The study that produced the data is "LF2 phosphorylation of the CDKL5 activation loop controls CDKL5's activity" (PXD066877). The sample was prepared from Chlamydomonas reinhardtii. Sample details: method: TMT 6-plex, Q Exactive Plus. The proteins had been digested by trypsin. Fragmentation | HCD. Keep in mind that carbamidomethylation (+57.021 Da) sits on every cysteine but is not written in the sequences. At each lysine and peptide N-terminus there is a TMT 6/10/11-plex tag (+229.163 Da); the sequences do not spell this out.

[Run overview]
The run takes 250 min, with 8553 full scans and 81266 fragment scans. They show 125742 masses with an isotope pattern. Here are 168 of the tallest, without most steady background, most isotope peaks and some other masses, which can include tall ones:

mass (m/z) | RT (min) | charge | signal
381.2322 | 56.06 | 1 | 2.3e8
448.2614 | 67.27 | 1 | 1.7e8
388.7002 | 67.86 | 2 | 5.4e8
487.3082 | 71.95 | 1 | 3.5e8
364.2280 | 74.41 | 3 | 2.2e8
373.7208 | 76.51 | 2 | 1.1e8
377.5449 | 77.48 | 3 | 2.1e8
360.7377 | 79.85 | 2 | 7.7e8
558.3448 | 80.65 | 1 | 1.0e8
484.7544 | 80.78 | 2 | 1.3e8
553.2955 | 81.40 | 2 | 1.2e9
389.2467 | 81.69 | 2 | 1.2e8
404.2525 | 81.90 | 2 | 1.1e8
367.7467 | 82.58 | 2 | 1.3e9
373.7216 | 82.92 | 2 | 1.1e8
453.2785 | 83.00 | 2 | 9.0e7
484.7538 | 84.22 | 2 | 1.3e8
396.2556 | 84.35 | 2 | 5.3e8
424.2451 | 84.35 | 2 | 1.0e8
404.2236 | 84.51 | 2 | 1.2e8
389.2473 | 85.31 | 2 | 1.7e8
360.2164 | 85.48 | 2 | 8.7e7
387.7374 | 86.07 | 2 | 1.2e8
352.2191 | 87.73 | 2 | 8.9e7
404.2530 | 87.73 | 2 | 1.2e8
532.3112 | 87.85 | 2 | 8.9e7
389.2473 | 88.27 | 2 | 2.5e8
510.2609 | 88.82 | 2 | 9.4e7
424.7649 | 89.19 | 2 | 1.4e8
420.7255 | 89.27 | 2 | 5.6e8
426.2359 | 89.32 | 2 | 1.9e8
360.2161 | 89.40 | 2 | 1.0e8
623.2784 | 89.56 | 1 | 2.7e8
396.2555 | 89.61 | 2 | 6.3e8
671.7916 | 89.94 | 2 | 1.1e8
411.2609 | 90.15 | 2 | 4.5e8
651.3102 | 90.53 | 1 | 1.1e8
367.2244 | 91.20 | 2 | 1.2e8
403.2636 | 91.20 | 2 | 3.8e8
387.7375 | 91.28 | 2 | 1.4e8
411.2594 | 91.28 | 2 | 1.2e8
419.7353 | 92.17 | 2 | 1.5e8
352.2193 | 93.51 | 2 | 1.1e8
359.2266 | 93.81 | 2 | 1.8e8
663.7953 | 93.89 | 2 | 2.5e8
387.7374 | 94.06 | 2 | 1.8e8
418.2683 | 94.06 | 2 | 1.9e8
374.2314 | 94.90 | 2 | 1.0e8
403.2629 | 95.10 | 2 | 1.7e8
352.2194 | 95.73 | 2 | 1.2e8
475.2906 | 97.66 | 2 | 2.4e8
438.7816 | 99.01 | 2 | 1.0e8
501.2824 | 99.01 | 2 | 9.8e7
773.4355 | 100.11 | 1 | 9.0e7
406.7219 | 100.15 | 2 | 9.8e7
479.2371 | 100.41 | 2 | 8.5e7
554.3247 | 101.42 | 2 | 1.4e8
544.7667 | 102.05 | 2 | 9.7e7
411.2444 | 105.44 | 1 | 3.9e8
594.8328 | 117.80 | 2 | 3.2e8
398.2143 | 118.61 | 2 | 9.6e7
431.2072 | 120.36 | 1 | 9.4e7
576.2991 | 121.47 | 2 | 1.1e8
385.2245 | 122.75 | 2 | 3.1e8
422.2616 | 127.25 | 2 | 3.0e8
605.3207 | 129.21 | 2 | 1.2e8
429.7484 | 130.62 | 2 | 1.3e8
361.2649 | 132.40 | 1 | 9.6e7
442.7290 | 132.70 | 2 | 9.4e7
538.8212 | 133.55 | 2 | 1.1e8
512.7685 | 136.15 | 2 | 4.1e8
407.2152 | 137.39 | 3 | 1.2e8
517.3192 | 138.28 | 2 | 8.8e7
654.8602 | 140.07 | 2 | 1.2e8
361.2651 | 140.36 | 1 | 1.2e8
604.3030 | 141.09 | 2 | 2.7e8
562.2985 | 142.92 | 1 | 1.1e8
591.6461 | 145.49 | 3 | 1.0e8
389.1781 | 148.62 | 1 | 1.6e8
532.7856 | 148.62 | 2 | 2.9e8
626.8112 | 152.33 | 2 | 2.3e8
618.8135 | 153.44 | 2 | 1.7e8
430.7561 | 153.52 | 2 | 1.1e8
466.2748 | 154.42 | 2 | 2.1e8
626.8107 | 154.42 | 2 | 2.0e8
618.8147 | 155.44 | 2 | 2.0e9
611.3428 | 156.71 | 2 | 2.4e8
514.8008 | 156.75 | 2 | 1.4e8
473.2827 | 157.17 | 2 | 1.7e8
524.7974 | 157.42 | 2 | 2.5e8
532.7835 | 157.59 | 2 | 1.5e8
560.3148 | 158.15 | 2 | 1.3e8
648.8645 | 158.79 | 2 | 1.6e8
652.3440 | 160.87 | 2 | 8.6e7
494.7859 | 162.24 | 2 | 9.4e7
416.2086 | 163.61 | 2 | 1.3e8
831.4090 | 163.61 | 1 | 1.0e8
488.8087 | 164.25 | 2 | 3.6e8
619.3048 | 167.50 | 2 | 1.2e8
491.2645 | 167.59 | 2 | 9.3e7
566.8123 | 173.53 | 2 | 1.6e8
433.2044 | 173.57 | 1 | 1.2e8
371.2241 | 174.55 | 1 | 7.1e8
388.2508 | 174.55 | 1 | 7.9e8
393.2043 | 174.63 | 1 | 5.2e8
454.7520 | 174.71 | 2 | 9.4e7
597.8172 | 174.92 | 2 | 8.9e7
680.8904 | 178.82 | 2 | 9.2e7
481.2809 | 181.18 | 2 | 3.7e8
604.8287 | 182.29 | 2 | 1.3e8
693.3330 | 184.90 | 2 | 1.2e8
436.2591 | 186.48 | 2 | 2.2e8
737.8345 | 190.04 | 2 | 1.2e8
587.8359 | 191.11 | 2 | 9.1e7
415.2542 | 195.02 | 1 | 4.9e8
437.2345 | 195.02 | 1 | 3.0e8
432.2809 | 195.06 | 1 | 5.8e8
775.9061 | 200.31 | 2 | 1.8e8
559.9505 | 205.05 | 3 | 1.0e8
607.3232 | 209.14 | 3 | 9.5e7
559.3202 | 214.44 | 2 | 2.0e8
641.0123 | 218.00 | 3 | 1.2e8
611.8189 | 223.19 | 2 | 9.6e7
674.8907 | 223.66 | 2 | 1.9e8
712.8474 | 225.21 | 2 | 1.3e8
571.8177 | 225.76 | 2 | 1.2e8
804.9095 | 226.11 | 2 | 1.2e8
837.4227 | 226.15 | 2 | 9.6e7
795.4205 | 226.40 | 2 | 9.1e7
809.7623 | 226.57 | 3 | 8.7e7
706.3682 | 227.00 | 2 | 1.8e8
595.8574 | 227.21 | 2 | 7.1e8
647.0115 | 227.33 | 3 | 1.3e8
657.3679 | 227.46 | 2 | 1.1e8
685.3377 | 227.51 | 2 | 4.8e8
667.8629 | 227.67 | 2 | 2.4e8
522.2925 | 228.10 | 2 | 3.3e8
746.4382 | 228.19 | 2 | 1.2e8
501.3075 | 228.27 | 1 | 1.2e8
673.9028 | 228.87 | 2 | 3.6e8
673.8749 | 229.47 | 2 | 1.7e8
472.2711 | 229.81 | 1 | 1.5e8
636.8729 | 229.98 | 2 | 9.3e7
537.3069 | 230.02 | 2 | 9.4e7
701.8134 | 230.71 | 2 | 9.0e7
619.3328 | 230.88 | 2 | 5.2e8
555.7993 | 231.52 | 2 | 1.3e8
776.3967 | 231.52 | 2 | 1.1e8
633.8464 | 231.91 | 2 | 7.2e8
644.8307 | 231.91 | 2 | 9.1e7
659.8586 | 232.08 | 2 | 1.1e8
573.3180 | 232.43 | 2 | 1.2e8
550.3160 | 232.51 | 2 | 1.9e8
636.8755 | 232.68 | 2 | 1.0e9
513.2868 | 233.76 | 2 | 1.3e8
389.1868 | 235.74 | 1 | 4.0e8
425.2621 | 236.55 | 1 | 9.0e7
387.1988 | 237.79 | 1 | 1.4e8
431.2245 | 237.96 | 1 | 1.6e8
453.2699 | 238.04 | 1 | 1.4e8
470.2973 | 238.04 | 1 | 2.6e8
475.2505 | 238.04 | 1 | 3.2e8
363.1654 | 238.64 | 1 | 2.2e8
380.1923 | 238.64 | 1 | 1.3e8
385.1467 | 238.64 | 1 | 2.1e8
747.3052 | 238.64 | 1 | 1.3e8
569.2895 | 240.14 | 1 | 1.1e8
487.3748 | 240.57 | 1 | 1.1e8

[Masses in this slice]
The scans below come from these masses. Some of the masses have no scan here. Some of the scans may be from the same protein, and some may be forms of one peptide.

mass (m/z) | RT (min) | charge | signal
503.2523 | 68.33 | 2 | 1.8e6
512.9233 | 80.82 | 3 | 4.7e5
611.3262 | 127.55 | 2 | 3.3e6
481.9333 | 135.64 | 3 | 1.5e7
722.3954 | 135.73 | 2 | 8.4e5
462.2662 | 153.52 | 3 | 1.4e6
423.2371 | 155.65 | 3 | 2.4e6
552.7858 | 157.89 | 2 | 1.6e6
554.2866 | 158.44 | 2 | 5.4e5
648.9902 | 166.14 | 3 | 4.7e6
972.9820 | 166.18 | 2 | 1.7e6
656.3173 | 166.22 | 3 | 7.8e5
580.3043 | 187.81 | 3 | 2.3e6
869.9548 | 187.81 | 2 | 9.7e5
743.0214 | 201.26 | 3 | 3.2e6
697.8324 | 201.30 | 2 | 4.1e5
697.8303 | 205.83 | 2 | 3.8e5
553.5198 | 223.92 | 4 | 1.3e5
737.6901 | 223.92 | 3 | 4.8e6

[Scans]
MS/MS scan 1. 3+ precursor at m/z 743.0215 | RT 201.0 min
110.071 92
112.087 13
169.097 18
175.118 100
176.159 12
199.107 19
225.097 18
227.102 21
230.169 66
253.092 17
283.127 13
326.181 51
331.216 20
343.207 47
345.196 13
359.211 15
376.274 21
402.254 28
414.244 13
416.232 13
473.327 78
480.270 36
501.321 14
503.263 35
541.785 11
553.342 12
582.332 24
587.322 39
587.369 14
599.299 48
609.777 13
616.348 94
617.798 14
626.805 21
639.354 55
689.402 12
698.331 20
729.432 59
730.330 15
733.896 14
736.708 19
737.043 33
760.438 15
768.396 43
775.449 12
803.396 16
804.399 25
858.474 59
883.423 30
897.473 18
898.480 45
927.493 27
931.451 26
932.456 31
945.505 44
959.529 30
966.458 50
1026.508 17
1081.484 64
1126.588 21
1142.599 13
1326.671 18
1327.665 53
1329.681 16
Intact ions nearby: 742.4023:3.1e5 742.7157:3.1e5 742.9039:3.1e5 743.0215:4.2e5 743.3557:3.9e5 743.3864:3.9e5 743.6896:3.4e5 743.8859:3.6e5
Top candidate: DASLIESHDM[+15.9949]DEGPAAPAR, probability 99%
Peak identities: 175.118 y1 | 343.207 y3 | 414.244 y4 | 582.332 y6 | 639.354 y7 | 768.396 y8 | 883.423 y9 | 345.196 b1 | 416.232 b2 | 503.263 b3 | 616.348 b4 | 729.432 b5 | 858.474 b6 | 945.505 b7 | 541.785 b8^2 | 599.299 b9^2 | 730.330 b11^2 | 326.181 y3-17 | 966.458 y10-64 | 1081.484 y11-64 | 927.493 b7-18 | 169.097 int PA | 225.097 int SH | 253.092 int HD | 110.071 imm. H | 112.087 imm. R-17 | 230.169 cleaved tag
Probable second peptide in the scan: ELDSEQPLPAR, 2+, precursor 742.40. Ions: 553.342 y5 | 587.322 b3 | 803.396 b5 | 897.473 y8 | 931.451 b6

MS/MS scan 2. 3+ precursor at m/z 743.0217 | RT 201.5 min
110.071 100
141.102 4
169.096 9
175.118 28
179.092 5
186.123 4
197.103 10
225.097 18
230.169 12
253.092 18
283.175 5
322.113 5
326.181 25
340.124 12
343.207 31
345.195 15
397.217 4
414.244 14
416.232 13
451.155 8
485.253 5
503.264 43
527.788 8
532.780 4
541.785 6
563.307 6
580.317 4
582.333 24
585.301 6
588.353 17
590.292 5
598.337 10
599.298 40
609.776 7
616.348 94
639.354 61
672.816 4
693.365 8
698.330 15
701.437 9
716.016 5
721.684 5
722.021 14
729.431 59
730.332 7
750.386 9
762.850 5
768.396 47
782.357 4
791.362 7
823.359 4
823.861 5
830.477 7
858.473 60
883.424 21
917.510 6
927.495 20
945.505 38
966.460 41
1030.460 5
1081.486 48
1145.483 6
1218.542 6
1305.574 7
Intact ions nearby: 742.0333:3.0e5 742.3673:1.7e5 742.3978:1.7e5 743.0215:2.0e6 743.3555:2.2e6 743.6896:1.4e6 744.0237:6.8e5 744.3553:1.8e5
Same precursor as scan 1. The peaks in common include scan 1's b11^2, y1, y3, y4, y6, y7, y8 and y9.
Top candidate: DASLIESHDM[+15.9949]DEGPAAPAR, probability 99%
Peak identities: 175.118 y1 | 343.207 y3 | 414.244 y4 | 582.333 y6 | 639.354 y7 | 768.396 y8 | 883.424 y9 | 1030.460 y10 | 1145.483 y11 | 345.195 b1 | 416.232 b2 | 503.264 b3 | 616.348 b4 | 729.431 b5 | 858.473 b6 | 945.505 b7 | 541.785 b8^2 | 599.298 b9^2 | 672.816 b10^2 | 730.332 b11^2 | 823.359 b13^2 | 326.181 y3-17 | 397.217 y4-17 | 750.386 y8-18 | 966.460 y10-64 | 1081.486 y11-64 | 1218.542 y12-64 | 1305.574 y13-64 | 485.253 b3-18 | 598.337 b4-18 | 927.495 b7-18 | 532.780 b8-18^2 | 590.292 b9-18^2 | 588.353 a4 | 701.437 a5 | 830.477 a6 | 917.510 a7 | 721.684 parent-64^3 | 141.102 int PA-28 | 169.096 int PA | 197.103 int SH-28 | 225.097 int SH | 253.092 int HD | 322.113 int SHD-18 | 340.124 int SHD | 110.071 imm. H | 230.169 cleaved tag | 823.861 b13^2+i

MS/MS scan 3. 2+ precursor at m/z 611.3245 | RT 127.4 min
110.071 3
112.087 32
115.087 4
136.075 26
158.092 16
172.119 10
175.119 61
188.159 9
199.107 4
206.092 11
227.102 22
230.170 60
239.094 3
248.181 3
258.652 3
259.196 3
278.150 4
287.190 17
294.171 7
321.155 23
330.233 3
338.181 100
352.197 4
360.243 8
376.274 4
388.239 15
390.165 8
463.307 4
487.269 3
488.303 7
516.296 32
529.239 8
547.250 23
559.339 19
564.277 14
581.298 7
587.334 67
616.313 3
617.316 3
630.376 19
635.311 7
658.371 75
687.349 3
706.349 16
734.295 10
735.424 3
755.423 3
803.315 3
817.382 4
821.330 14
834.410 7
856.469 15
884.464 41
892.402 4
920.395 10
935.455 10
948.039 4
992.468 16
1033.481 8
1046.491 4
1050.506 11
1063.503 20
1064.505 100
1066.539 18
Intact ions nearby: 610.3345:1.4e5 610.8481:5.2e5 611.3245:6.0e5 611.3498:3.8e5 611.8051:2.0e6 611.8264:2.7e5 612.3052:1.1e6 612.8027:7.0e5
Top candidate: GTQAAPEYR, probability 99%
Peak identities: 175.119 y1 | 338.181 y2 | 564.277 y4 | 635.311 y5 | 706.349 y6 | 834.410 y7 | 935.455 y8 | 287.190 b1 | 388.239 b2 | 516.296 b3 | 587.334 b4 | 658.371 b5 | 755.423 b6 | 884.464 b7 | 158.092 y1-17 | 321.155 y2-17 | 547.250 y4-17 | 817.382 y7-17 | 259.196 a1 | 360.243 a2 | 488.303 a3 | 559.339 a4 | 630.376 a5 | 856.469 a7 | 199.107 int PE-28 | 227.102 int PE | 390.165 int PEY | 112.087 imm. R-17 | 136.075 imm. Y | 230.170 cleaved tag

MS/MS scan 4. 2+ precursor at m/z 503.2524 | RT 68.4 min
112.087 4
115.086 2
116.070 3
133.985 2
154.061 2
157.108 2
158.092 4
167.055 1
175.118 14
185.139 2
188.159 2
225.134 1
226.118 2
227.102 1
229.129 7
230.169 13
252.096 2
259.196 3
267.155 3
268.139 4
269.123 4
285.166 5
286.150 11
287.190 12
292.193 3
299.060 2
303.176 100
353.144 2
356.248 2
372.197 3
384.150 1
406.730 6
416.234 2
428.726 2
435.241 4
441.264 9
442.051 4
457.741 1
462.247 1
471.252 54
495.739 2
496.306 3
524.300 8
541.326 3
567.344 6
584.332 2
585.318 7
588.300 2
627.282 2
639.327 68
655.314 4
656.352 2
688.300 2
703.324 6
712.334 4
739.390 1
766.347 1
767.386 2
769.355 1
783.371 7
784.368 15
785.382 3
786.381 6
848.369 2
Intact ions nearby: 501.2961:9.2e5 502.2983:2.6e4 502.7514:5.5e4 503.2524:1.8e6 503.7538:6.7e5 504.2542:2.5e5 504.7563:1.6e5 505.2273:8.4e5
Top candidate: GPGM[+15.9949]DQR, probability 99%
Peak identities: 175.118 y1 | 303.176 y2 | 287.190 b1 | 441.264 b3 | 588.300 b4 | 703.324 b5 | 157.108 y1-18 | 158.092 y1-17 | 285.166 y2-18 | 286.150 y2-17 | 655.314 y6-64 | 524.300 b4-64 | 639.327 b5-64 | 767.386 b6-64 | 259.196 a1 | 356.248 a2 | 471.252 parent-64^2 | 112.087 imm. R-17 | 230.169 cleaved tag

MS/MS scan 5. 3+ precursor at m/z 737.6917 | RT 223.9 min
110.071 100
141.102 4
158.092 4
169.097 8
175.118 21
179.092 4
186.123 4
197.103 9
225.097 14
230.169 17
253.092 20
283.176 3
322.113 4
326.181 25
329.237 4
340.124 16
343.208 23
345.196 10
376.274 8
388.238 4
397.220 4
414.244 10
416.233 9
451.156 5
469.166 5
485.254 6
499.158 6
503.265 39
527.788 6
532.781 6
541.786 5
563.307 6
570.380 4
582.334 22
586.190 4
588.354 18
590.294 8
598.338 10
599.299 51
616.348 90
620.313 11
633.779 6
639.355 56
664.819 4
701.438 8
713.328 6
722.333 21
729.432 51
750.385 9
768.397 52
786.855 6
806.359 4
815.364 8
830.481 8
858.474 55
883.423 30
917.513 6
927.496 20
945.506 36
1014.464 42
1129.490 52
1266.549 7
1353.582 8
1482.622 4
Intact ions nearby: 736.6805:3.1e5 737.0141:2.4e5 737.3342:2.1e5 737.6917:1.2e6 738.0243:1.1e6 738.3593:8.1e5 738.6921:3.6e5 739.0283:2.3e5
Compared with scan 1, the neutral mass is about 15.99 Da lighter. Recurring here: scan 1's b9^2, y1, y3, y4, y6, y7, y8 and y9. Moved by the same mass, divided by the ion's charge: that scan's b11^2 to 722.333.
Top candidate: DASLIESHDMDEGPAAPAR, probability 99%
Peak identities: 175.118 y1 | 343.208 y3 | 414.244 y4 | 582.334 y6 | 639.355 y7 | 768.397 y8 | 883.423 y9 | 1014.464 y10 | 1129.490 y11 | 1266.549 y12 | 633.779 y12^2 | 1353.582 y13 | 1482.622 y14 | 345.196 b1 | 416.233 b2 | 503.265 b3 | 616.348 b4 | 729.432 b5 | 858.474 b6 | 945.506 b7 | 541.786 b8^2 | 599.299 b9^2 | 664.819 b10^2 | 722.333 b11^2 | 786.855 b12^2 | 815.364 b13^2 | 158.092 y1-17 | 326.181 y3-17 | 397.220 y4-17 | 750.385 y8-18 | 485.254 b3-18 | 598.338 b4-18 | 927.496 b7-18 | 532.781 b8-18^2 | 590.294 b9-18^2 | 713.328 b11-18^2 | 806.359 b13-18^2 | 388.238 a2 | 588.354 a4 | 701.438 a5 | 830.481 a6 | 917.513 a7 | 141.102 int PA-28 | 169.097 int PA | 197.103 int SH-28 | 225.097 int SH | 253.092 int HD | 322.113 int SHD-18 | 340.124 int SHD | 469.166 int ESHD | 499.158 int HDMD | 110.071 imm. H | 230.169 cleaved tag

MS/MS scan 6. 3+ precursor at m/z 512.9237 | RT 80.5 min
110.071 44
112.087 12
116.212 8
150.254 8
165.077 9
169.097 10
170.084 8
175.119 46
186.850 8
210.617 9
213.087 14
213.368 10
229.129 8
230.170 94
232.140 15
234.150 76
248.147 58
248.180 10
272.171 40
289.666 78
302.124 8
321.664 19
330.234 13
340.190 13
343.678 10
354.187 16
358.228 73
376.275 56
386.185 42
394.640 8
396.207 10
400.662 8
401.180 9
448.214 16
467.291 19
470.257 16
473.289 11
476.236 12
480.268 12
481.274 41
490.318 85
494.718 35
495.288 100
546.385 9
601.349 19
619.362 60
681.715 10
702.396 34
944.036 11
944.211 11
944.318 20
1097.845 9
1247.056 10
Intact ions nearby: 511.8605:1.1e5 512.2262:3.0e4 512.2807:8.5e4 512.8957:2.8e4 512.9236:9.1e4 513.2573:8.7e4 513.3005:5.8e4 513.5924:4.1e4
Top candidate: QHM[+15.9949]EM[+15.9949]ENK, probability 99%
Peak identities: 376.275 y1 | 490.318 y2 | 619.362 y3 | 358.228 b1 | 495.288 b2 | 248.147 b2^2 | 321.664 b3^2 | 386.185 b4^2 | 473.289 y2-17 | 601.349 y3-18 | 702.396 y4-64 | 330.234 a1 | 467.291 a2 | 110.071 imm. H | 230.170 cleaved tag

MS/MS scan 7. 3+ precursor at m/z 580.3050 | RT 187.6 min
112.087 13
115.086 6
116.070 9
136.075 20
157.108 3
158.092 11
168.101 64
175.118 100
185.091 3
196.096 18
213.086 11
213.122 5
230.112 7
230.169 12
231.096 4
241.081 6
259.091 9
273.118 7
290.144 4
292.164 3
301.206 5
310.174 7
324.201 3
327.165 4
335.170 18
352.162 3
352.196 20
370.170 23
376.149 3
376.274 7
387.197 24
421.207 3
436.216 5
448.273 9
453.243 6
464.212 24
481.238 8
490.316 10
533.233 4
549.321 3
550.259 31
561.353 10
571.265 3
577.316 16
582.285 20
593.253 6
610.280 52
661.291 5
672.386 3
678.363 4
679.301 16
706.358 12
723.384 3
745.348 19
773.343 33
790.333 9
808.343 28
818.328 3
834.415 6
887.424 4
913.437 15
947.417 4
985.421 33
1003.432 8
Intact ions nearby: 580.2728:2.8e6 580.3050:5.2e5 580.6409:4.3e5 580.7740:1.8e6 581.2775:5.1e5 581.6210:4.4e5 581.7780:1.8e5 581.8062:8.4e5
Top candidate: AFEEQESQANK, probability 90%
Peak identities: 376.274 y1 | 490.316 y2 | 561.353 y3 | 453.243 y6^2 | 301.206 b1 | 448.273 b2 | 577.316 b3 | 706.358 b4 | 834.415 b5 | 672.386 y4-17 | 549.321 a3 | 678.363 a4 | 230.169 cleaved tag

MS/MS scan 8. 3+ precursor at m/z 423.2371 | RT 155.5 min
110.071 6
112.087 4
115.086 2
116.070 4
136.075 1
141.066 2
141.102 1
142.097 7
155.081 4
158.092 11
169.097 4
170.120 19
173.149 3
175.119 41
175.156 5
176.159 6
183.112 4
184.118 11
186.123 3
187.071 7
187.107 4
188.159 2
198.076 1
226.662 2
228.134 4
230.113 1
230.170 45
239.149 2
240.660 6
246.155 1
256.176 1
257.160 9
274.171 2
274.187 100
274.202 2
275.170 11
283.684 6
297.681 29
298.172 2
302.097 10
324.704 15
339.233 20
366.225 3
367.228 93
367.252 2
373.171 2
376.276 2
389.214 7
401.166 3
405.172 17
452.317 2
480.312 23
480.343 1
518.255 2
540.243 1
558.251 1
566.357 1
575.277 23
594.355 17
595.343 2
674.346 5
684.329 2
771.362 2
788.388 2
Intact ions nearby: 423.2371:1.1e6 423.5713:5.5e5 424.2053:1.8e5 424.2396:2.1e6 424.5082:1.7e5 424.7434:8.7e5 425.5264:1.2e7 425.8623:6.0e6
Top candidate: HLNVGEDVR, probability 99%
Peak identities: 175.119 y1 | 274.187 y2 | 389.214 y3 | 518.255 y4 | 575.277 y5 | 674.346 y6 | 788.388 y7 | 367.228 b1 | 184.118 b1^2 | 480.312 b2 | 240.660 b2^2 | 594.355 b3 | 297.681 b3^2 | 158.092 y1-17 | 256.176 y2-18 | 257.160 y2-17 | 558.251 y5-17 | 771.362 y7-17 | 339.233 a1 | 452.317 a2 | 566.357 a3 | 187.071 int GE | 228.134 int LN | 302.097 int GED | 401.166 int VGED | 110.071 imm. H | 112.087 imm. R-17 | 230.170 cleaved tag

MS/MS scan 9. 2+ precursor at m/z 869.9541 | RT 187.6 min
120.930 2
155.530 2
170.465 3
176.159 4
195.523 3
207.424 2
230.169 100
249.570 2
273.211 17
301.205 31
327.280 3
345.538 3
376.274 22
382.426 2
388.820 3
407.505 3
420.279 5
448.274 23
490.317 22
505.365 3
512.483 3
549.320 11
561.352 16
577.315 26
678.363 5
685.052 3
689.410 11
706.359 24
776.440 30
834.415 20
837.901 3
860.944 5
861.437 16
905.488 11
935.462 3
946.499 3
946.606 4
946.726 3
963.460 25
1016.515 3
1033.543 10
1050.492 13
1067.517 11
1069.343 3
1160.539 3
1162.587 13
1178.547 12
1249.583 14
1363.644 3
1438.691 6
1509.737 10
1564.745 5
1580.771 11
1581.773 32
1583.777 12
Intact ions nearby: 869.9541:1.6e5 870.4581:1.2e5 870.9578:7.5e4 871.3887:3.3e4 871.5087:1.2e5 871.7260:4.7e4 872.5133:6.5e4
The same neutral mass as scan 7, in a different charge state and at about the same time. Recurring here: that scan's b1, b2, b3, b4, b5, y1, y2 and y3.
Top candidate: AFEEQESQANK, probability 99%
Peak identities: 376.274 y1 | 490.317 y2 | 561.352 y3 | 689.410 y4 | 776.440 y5 | 905.488 y6 | 1033.543 y7 | 1162.587 y8 | 1438.691 y10 | 301.205 b1 | 448.274 b2 | 577.315 b3 | 706.359 b4 | 834.415 b5 | 963.460 b6 | 1050.492 b7 | 1178.547 b8 | 1249.583 b9 | 1016.515 y7-17 | 1160.539 b8-18 | 273.211 a1 | 420.279 a2 | 549.320 a3 | 678.363 a4 | 935.462 a6 | 860.944 parent-18^2 | 861.437 parent-17^2 | 230.169 cleaved tag

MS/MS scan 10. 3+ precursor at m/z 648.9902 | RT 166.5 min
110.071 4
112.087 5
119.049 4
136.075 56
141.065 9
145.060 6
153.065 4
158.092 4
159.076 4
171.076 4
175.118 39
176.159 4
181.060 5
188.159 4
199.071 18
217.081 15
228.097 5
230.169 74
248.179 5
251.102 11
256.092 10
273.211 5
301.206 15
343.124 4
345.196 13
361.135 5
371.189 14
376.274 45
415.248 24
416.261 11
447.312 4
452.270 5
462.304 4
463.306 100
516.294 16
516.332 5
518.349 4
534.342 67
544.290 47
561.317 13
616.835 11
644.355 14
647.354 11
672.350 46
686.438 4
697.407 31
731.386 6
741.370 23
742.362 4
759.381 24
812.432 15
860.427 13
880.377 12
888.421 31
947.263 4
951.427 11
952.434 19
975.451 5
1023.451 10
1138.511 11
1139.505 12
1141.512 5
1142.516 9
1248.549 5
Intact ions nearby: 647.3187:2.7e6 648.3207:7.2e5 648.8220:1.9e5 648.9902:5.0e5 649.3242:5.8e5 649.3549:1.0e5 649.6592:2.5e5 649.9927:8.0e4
Top candidate: ANEQSESGTDYASK, probability 99%
Peak identities: 376.274 y1 | 463.306 y2 | 534.342 y3 | 697.407 y4 | 812.432 y5 | 301.206 b1 | 415.248 b2 | 544.290 b3 | 672.350 b4 | 759.381 b5 | 888.421 b6 | 975.451 b7 | 1248.549 b10 | 516.332 y3-18 | 741.370 b5-18 | 273.211 a1 | 516.294 a3 | 644.355 a4 | 731.386 a5 | 860.427 a6 | 141.065 int GT-18 | 145.060 int SG | 159.076 int GT | 199.071 int SE-18 | 217.081 int SE | 361.135 int SESG | 136.075 imm. Y | 230.169 cleaved tag

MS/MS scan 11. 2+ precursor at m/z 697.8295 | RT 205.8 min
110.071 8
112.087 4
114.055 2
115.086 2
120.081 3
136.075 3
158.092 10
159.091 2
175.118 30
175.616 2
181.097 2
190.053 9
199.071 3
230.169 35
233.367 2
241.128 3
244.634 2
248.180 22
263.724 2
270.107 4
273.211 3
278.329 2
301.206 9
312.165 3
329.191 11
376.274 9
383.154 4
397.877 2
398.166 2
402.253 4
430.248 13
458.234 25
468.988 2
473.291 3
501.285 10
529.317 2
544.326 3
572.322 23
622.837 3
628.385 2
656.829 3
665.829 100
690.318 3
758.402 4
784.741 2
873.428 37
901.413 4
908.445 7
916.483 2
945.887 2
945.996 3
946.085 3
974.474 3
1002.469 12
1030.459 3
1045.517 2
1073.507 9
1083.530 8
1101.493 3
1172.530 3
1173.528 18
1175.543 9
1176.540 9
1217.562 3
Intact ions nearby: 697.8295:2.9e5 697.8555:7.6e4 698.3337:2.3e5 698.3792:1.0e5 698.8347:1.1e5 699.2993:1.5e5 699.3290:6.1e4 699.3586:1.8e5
Top candidate: AEAAWDEAM[+15.9949]R, probability 99%
Peak identities: 175.118 y1 | 301.206 b1 | 430.248 b2 | 501.285 b3 | 572.322 b4 | 758.402 b5 | 873.428 b6 | 1002.469 b7 | 1073.507 b8 | 158.092 y1-17 | 329.191 y3-64 | 458.234 y4-64 | 901.413 y8-64 | 1030.459 y9-64 | 273.211 a1 | 402.253 a2 | 473.291 a3 | 544.326 a4 | 974.474 a7 | 1045.517 a8 | 665.829 parent-64^2 | 112.087 imm. R-17 | 159.091 imm. W | 230.169 cleaved tag

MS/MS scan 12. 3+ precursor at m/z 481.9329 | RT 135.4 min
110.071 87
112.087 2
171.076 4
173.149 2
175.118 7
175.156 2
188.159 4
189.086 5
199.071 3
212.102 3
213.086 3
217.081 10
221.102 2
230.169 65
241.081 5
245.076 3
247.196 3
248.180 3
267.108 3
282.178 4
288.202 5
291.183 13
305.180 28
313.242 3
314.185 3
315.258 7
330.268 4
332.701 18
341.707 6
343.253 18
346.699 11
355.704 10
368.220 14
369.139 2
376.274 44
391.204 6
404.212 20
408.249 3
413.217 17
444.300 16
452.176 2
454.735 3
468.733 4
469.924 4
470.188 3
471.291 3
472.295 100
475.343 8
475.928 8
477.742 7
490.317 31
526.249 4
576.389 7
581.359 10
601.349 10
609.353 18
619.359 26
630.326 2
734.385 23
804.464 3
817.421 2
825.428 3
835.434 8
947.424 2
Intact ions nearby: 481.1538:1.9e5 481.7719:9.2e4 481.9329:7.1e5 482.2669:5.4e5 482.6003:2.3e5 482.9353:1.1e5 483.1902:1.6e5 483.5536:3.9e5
Top candidate: LEHTDENK, probability 99%
Peak identities: 376.274 y1 | 490.317 y2 | 619.359 y3 | 734.385 y4 | 835.434 y5 | 343.253 b1 | 472.295 b2 | 609.353 b3 | 305.180 b3^2 | 355.704 b4^2 | 825.428 b5 | 413.217 b5^2 | 477.742 b6^2 | 601.349 y3-18 | 817.421 y5-18 | 346.699 b4-18^2 | 404.212 b5-18^2 | 468.733 b6-18^2 | 526.249 b7-17^2 | 315.258 a1 | 444.300 a2 | 581.359 a3 | 475.928 parent-18^3 | 189.086 int TD-28 | 199.071 int TD-18 | 217.081 int TD | 245.076 int DE | 267.108 int EH | 110.071 imm. H | 230.169 cleaved tag

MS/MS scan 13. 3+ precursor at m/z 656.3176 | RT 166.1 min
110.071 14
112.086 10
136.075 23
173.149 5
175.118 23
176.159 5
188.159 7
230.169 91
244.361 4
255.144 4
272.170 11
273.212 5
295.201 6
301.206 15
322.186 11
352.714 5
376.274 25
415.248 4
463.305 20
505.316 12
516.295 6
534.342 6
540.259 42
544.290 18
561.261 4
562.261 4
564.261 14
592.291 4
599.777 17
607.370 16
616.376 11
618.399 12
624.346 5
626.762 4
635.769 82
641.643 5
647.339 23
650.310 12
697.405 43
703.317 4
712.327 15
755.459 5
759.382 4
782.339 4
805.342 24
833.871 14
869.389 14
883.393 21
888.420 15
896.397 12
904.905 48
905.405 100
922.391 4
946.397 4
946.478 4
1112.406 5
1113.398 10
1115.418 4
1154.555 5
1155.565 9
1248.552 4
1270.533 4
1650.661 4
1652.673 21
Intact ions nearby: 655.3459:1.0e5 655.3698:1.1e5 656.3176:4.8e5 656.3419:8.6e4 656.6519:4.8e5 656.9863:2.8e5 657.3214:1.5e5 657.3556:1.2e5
Relative to scan 10, the neutral mass is about 21.98 Da heavier. Recurring here: that scan's b2, b3, b5, b6, y1, y2, y3 and y4. Shifted by that mass: that scan's b10 to 1270.533.
Top candidate: ANEQSESGTDYASK with a sodium ion in place of a proton (+21.982 Da) (unlocalised), probability 90%
Peak identities: 376.274 y1 | 463.305 y2 | 534.342 y3 | 697.405 y4 | 540.259 y8^2 | 712.327 y11^2 | 833.871 y13^2 | 301.206 b1 | 415.248 b2 | 544.290 b3 | 759.382 b5 | 888.420 b6 | 1270.533 b10 | 703.317 y11-18^2 | 273.212 a1 | 516.295 a3 | 650.310 parent-18^3 | 136.075 imm. Y | 230.169 cleaved tag

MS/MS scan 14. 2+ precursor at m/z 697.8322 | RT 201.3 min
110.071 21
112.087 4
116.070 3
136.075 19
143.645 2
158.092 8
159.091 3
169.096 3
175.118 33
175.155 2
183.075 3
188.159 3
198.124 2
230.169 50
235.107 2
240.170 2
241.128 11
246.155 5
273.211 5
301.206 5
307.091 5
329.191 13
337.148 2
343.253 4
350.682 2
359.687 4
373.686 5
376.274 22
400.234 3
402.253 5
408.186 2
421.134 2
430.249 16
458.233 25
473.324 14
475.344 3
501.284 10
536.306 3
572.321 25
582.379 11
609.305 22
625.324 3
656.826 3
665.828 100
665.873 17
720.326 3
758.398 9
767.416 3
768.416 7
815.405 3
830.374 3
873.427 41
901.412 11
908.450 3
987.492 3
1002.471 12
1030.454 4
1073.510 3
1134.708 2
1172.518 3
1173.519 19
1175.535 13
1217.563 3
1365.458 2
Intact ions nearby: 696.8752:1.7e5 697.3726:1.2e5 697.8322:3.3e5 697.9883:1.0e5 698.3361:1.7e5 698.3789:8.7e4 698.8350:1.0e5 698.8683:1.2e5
The same precursor as scan 11, but 5 min earlier. Shared peaks include that scan's b2, b3, b4, b5, b6, b7, b8 and y1.
Top candidate: AEAAWDEAM[+15.9949]R, probability 99%
Peak identities: 175.118 y1 | 301.206 b1 | 430.249 b2 | 501.284 b3 | 572.321 b4 | 758.398 b5 | 873.427 b6 | 1002.471 b7 | 1073.510 b8 | 158.092 y1-17 | 329.191 y3-64 | 458.233 y4-64 | 830.374 y7-64 | 901.412 y8-64 | 1030.454 y9-64 | 273.211 a1 | 402.253 a2 | 665.828 parent-64^2 | 112.087 imm. R-17 | 159.091 imm. W | 230.169 cleaved tag

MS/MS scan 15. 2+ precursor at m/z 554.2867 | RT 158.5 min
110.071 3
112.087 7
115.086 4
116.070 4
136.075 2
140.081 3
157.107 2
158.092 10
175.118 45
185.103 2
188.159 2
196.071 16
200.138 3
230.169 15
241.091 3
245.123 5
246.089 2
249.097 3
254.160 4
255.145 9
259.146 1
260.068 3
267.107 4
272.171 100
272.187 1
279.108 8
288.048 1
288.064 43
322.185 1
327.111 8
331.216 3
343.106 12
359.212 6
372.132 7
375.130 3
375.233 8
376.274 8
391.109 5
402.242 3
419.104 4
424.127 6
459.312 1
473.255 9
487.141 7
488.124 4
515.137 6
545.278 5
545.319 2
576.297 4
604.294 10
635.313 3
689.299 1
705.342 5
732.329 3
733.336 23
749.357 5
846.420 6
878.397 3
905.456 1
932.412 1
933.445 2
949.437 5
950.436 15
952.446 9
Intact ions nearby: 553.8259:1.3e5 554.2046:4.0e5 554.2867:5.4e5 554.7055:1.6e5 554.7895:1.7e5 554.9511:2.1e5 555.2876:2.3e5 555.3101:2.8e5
Top candidate: ENMELSR, probability 99%
Peak identities: 175.118 y1 | 375.233 y3 | 635.313 y5 | 749.357 y6 | 359.212 b1 | 473.255 b2 | 604.294 b3 | 733.336 b4 | 846.420 b5 | 933.445 b6 | 157.107 y1-18 | 158.092 y1-17 | 245.123 y2-17 | 732.329 y6-17 | 331.216 a1 | 576.297 a3 | 705.342 a4 | 905.456 a6 | 545.278 parent-18^2 | 375.130 int NME | 112.087 imm. R-17 | 230.169 cleaved tag

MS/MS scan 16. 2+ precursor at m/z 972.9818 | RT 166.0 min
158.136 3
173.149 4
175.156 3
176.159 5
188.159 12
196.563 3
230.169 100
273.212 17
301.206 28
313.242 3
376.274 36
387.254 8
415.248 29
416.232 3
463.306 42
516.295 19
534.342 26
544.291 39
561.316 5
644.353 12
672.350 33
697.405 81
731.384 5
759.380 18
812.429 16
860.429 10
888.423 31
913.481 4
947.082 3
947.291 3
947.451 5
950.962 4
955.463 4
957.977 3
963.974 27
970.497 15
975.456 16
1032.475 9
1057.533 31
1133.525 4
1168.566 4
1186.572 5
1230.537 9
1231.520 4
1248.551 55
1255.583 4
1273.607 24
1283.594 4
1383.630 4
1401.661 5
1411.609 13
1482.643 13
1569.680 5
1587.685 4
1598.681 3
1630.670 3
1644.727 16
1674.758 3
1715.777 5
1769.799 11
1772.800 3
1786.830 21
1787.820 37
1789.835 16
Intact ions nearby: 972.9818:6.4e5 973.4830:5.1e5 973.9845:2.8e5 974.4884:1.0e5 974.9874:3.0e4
Same neutral mass as scan 10, at another charge and at about the same time. The peaks in common include that scan's b6, b7, b10, y1, y2, y3, y4 and y5.
Top candidate: ANEQSESGTDYASK, probability 99%
Peak identities: 376.274 y1 | 463.306 y2 | 534.342 y3 | 697.405 y4 | 812.429 y5 | 913.481 y6 | 970.497 y7 | 1057.533 y8 | 1186.572 y9 | 1273.607 y10 | 1401.661 y11 | 301.206 b1 | 415.248 b2 | 544.291 b3 | 672.350 b4 | 759.380 b5 | 888.423 b6 | 975.456 b7 | 1032.475 b8 | 1133.525 b9 | 1248.551 b10 | 1411.609 b11 | 1482.643 b12 | 1569.680 b13 | 1168.566 y9-18 | 1255.583 y10-18 | 1230.537 b10-18 | 1231.520 b10-17 | 273.212 a1 | 387.254 a2 | 516.295 a3 | 644.353 a4 | 731.384 a5 | 860.429 a6 | 963.974 parent-18^2 | 230.169 cleaved tag

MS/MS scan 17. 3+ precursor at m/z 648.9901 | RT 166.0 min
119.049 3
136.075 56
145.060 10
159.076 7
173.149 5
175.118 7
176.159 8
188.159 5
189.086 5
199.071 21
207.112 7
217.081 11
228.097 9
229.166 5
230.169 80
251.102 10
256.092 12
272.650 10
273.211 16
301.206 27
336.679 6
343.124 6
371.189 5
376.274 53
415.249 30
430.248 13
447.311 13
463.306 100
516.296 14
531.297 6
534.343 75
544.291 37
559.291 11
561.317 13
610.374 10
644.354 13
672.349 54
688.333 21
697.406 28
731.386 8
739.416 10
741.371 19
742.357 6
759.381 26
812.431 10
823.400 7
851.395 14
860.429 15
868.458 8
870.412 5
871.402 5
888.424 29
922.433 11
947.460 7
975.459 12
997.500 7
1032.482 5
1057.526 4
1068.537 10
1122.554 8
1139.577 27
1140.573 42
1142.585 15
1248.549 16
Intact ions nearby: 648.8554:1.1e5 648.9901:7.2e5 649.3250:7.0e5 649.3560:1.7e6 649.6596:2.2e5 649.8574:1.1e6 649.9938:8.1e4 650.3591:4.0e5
Same precursor as scan 10. The peaks in common include scan 10's b6, b7, b10, y1, y2, y3, y4 and y5.
Top candidate: ANEQSESGTDYASK, probability 99%
Peak identities: 376.274 y1 | 463.306 y2 | 534.343 y3 | 697.406 y4 | 812.431 y5 | 1057.526 y8 | 301.206 b1 | 415.249 b2 | 544.291 b3 | 672.349 b4 | 759.381 b5 | 888.424 b6 | 975.459 b7 | 1032.482 b8 | 1248.549 b10 | 741.371 b5-18 | 742.357 b5-17 | 870.412 b6-18 | 871.402 b6-17 | 273.211 a1 | 516.296 a3 | 644.354 a4 | 731.386 a5 | 860.429 a6 | 947.460 a7 | 145.060 int SG | 159.076 int GT | 189.086 int SE-28 | 199.071 int SE-18 | 217.081 int SE | 136.075 imm. Y | 230.169 cleaved tag

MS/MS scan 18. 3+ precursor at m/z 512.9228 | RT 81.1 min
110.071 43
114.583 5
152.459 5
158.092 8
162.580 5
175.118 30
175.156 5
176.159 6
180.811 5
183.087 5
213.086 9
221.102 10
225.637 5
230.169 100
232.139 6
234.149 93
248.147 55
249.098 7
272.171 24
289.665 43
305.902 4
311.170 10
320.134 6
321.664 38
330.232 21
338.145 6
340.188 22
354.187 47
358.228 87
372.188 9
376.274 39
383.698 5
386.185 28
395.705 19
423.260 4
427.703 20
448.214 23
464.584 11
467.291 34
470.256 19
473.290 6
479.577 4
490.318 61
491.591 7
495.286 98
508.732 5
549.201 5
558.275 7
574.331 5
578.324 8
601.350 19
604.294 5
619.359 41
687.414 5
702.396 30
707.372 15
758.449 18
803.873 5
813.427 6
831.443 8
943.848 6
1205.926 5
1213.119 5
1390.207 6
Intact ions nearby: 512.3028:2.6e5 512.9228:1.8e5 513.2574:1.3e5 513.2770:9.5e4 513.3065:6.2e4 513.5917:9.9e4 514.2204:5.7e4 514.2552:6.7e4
The same precursor as scan 6. Shared peaks include that scan's b1, b2, b2^2, b3^2, b4^2, y1, y2 and y3.
Top candidate: QHM[+15.9949]EM[+15.9949]ENK, probability 99%
Peak identities: 376.274 y1 | 490.318 y2 | 619.359 y3 | 383.698 y4^2 | 358.228 b1 | 495.286 b2 | 248.147 b2^2 | 321.664 b3^2 | 386.185 b4^2 | 473.290 y2-17 | 601.350 y3-18 | 702.396 y4-64 | 831.443 y5-64 | 578.324 b3-64 | 330.232 a1 | 467.291 a2 | 491.591 parent-64^3 | 110.071 imm. H | 230.169 cleaved tag

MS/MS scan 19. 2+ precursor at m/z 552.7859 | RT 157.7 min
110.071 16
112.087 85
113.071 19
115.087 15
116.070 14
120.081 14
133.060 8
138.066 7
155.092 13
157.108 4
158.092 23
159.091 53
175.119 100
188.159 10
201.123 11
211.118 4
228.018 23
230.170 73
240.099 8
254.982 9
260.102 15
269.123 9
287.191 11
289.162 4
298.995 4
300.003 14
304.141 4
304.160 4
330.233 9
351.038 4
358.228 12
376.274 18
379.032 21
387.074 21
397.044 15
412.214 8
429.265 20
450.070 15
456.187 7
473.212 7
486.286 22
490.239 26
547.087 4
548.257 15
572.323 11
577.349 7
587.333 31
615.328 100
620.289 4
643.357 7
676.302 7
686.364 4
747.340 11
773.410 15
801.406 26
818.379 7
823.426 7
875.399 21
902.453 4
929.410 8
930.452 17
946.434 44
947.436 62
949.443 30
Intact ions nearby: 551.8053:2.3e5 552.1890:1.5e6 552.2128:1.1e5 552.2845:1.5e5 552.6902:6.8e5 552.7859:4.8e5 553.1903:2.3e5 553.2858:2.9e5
Top candidate: GAAGEWER, probability 99%
Peak identities: 175.119 y1 | 304.160 y2 | 490.239 y3 | 676.302 y5 | 747.340 y6 | 818.379 y7 | 287.191 b1 | 358.228 b2 | 429.265 b3 | 486.286 b4 | 615.328 b5 | 801.406 b6 | 930.452 b7 | 157.108 y1-18 | 158.092 y1-17 | 473.212 y3-17 | 330.233 a2 | 587.333 a5 | 773.410 a6 | 902.453 a7 | 112.087 imm. R-17 | 159.091 imm. W | 230.170 cleaved tag

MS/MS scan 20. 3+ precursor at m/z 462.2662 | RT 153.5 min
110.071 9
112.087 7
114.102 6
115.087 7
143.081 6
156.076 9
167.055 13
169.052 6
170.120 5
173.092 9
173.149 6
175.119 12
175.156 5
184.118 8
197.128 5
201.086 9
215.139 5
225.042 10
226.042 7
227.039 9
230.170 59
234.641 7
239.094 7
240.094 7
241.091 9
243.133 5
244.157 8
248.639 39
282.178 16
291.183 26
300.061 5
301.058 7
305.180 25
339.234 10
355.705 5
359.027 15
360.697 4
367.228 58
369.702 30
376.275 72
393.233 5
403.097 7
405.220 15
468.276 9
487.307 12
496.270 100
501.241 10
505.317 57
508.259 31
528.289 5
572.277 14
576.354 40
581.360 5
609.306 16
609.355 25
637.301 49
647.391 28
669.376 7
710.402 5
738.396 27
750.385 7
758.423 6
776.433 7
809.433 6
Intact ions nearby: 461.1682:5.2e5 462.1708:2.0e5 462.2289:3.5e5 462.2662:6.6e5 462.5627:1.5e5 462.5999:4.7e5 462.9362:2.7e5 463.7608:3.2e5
Top candidate: HELEAAEK, probability 99%
Peak identities: 376.275 y1 | 505.317 y2 | 576.354 y3 | 647.391 y4 | 776.433 y5 | 367.228 b1 | 184.118 b1^2 | 496.270 b2 | 248.639 b2^2 | 609.355 b3 | 305.180 b3^2 | 738.396 b4 | 369.702 b4^2 | 809.433 b5 | 405.220 b5^2 | 487.307 y2-18 | 244.157 y2-18^2 | 758.423 y5-18 | 360.697 b4-18^2 | 339.234 a1 | 468.276 a2 | 581.360 a3 | 710.402 a4 | 115.087 int AA-28 | 143.081 int AA | 173.092 int EA-28 | 201.086 int EA | 215.139 int EL-28 | 243.133 int EL | 110.071 imm. H | 230.170 cleaved tag

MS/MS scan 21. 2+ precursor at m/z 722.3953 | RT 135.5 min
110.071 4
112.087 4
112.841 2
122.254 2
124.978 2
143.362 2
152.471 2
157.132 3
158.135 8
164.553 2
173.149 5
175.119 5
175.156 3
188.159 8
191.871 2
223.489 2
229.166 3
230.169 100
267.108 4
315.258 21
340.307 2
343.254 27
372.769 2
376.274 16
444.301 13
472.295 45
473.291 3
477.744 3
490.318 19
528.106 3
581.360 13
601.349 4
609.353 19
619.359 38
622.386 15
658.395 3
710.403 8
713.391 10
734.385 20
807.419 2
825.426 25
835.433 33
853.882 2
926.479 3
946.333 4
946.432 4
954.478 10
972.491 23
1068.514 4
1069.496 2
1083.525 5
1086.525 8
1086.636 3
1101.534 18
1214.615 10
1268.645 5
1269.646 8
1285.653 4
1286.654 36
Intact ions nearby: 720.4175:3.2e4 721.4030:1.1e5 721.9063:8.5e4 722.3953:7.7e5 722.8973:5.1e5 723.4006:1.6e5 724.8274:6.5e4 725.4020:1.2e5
Same neutral mass as scan 12, at another charge and at about the same time. Shared peaks include scan 12's b2, b3, b5, y1, y2, y3, y4 and y5.
Top candidate: LEHTDENK, probability 99%
Peak identities: 376.274 y1 | 490.318 y2 | 619.359 y3 | 734.385 y4 | 835.433 y5 | 972.491 y6 | 1101.534 y7 | 343.254 b1 | 472.295 b2 | 609.353 b3 | 710.403 b4 | 825.426 b5 | 954.478 b6 | 1068.514 b7 | 473.291 y2-17 | 601.349 y3-18 | 1083.525 y7-18 | 807.419 b5-18 | 315.258 a1 | 444.301 a2 | 581.360 a3 | 926.479 a6 | 713.391 parent-18^2 | 267.108 int EH | 110.071 imm. H | 230.169 cleaved tag

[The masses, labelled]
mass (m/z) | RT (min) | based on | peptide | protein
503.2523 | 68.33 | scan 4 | GPGM[+15.9949]DQR | Serine/threonine-protein phosphatase 2A 55 kDa regulatory subunit B (A8JCR1)
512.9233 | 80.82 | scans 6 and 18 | QHM[+15.9949]EM[+15.9949]ENK | IFT46
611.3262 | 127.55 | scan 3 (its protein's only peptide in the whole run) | GTQAAPEYR | phenylalanine--tRNA ligase (A0A2K3D1B0) (rests on one peptide)
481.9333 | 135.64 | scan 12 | LEHTDENK | IFT46
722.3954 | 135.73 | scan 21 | LEHTDENK | IFT46
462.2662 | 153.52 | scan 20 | HELEAAEK | Uncharacterized protein (A0A2K3CQC1)
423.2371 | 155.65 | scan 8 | HLNVGEDVR | IFT46
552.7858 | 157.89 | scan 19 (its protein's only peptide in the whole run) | GAAGEWER | Uncharacterized protein (A0A2K3D6U6) (rests on one peptide)
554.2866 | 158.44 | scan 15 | ENMELSR | Uncharacterized protein (A0A2K3CQC1)
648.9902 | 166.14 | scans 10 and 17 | ANEQSESGTDYASK | Serine/threonine-protein phosphatase 2A 55 kDa regulatory subunit B (A8JCR1)
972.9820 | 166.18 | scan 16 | ANEQSESGTDYASK | Serine/threonine-protein phosphatase 2A 55 kDa regulatory subunit B (A8JCR1)
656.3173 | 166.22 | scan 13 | ANEQSESGTDYASK with a sodium ion in place of a proton (+21.982 Da) (unlocalised) | Serine/threonine-protein phosphatase 2A 55 kDa regulatory subunit B (A8JCR1)
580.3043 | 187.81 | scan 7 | AFEEQESQANK | Serine/threonine-protein phosphatase 2A 55 kDa regulatory subunit B (A8JCR1)
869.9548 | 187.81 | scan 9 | AFEEQESQANK | Serine/threonine-protein phosphatase 2A 55 kDa regulatory subunit B (A8JCR1)
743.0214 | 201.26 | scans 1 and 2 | DASLIESHDM[+15.9949]DEGPAAPAR | IFT46
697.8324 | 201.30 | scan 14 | AEAAWDEAM[+15.9949]R | Uncharacterized protein (A0A2K3CQC1)
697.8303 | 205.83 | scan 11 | AEAAWDEAM[+15.9949]R | Uncharacterized protein (A0A2K3CQC1)
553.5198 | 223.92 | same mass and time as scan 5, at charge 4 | DASLIESHDMDEGPAAPAR | IFT46
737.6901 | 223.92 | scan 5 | DASLIESHDMDEGPAAPAR | IFT46

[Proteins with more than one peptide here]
- Scans 1, 2, 5, 6, 8, 12, 18 and 21: 4 peptides of Intraflagellar transport protein 46 (IFT46, A2T2X4). These scans cover residues 56-74, 109-117, 207-214 and 316-323 of its 344 residues.
- Scans 4, 7, 9, 10, 13, 16 and 17: 3 peptides of Serine/threonine-protein phosphatase 2A 55 kDa regulatory subunit B (CHLRE_01g055420v5, A8JCR1). These scans cover residues 63-69, 294-304 and 439-452 of its 478 residues.
- Scans 11, 14, 15 and 20: 3 peptides of Uncharacterized protein (CHLRE_17g720800v5, A0A2K3CQC1). These scans cover residues 11-18, 116-122 and 253-262 of its 1015 residues.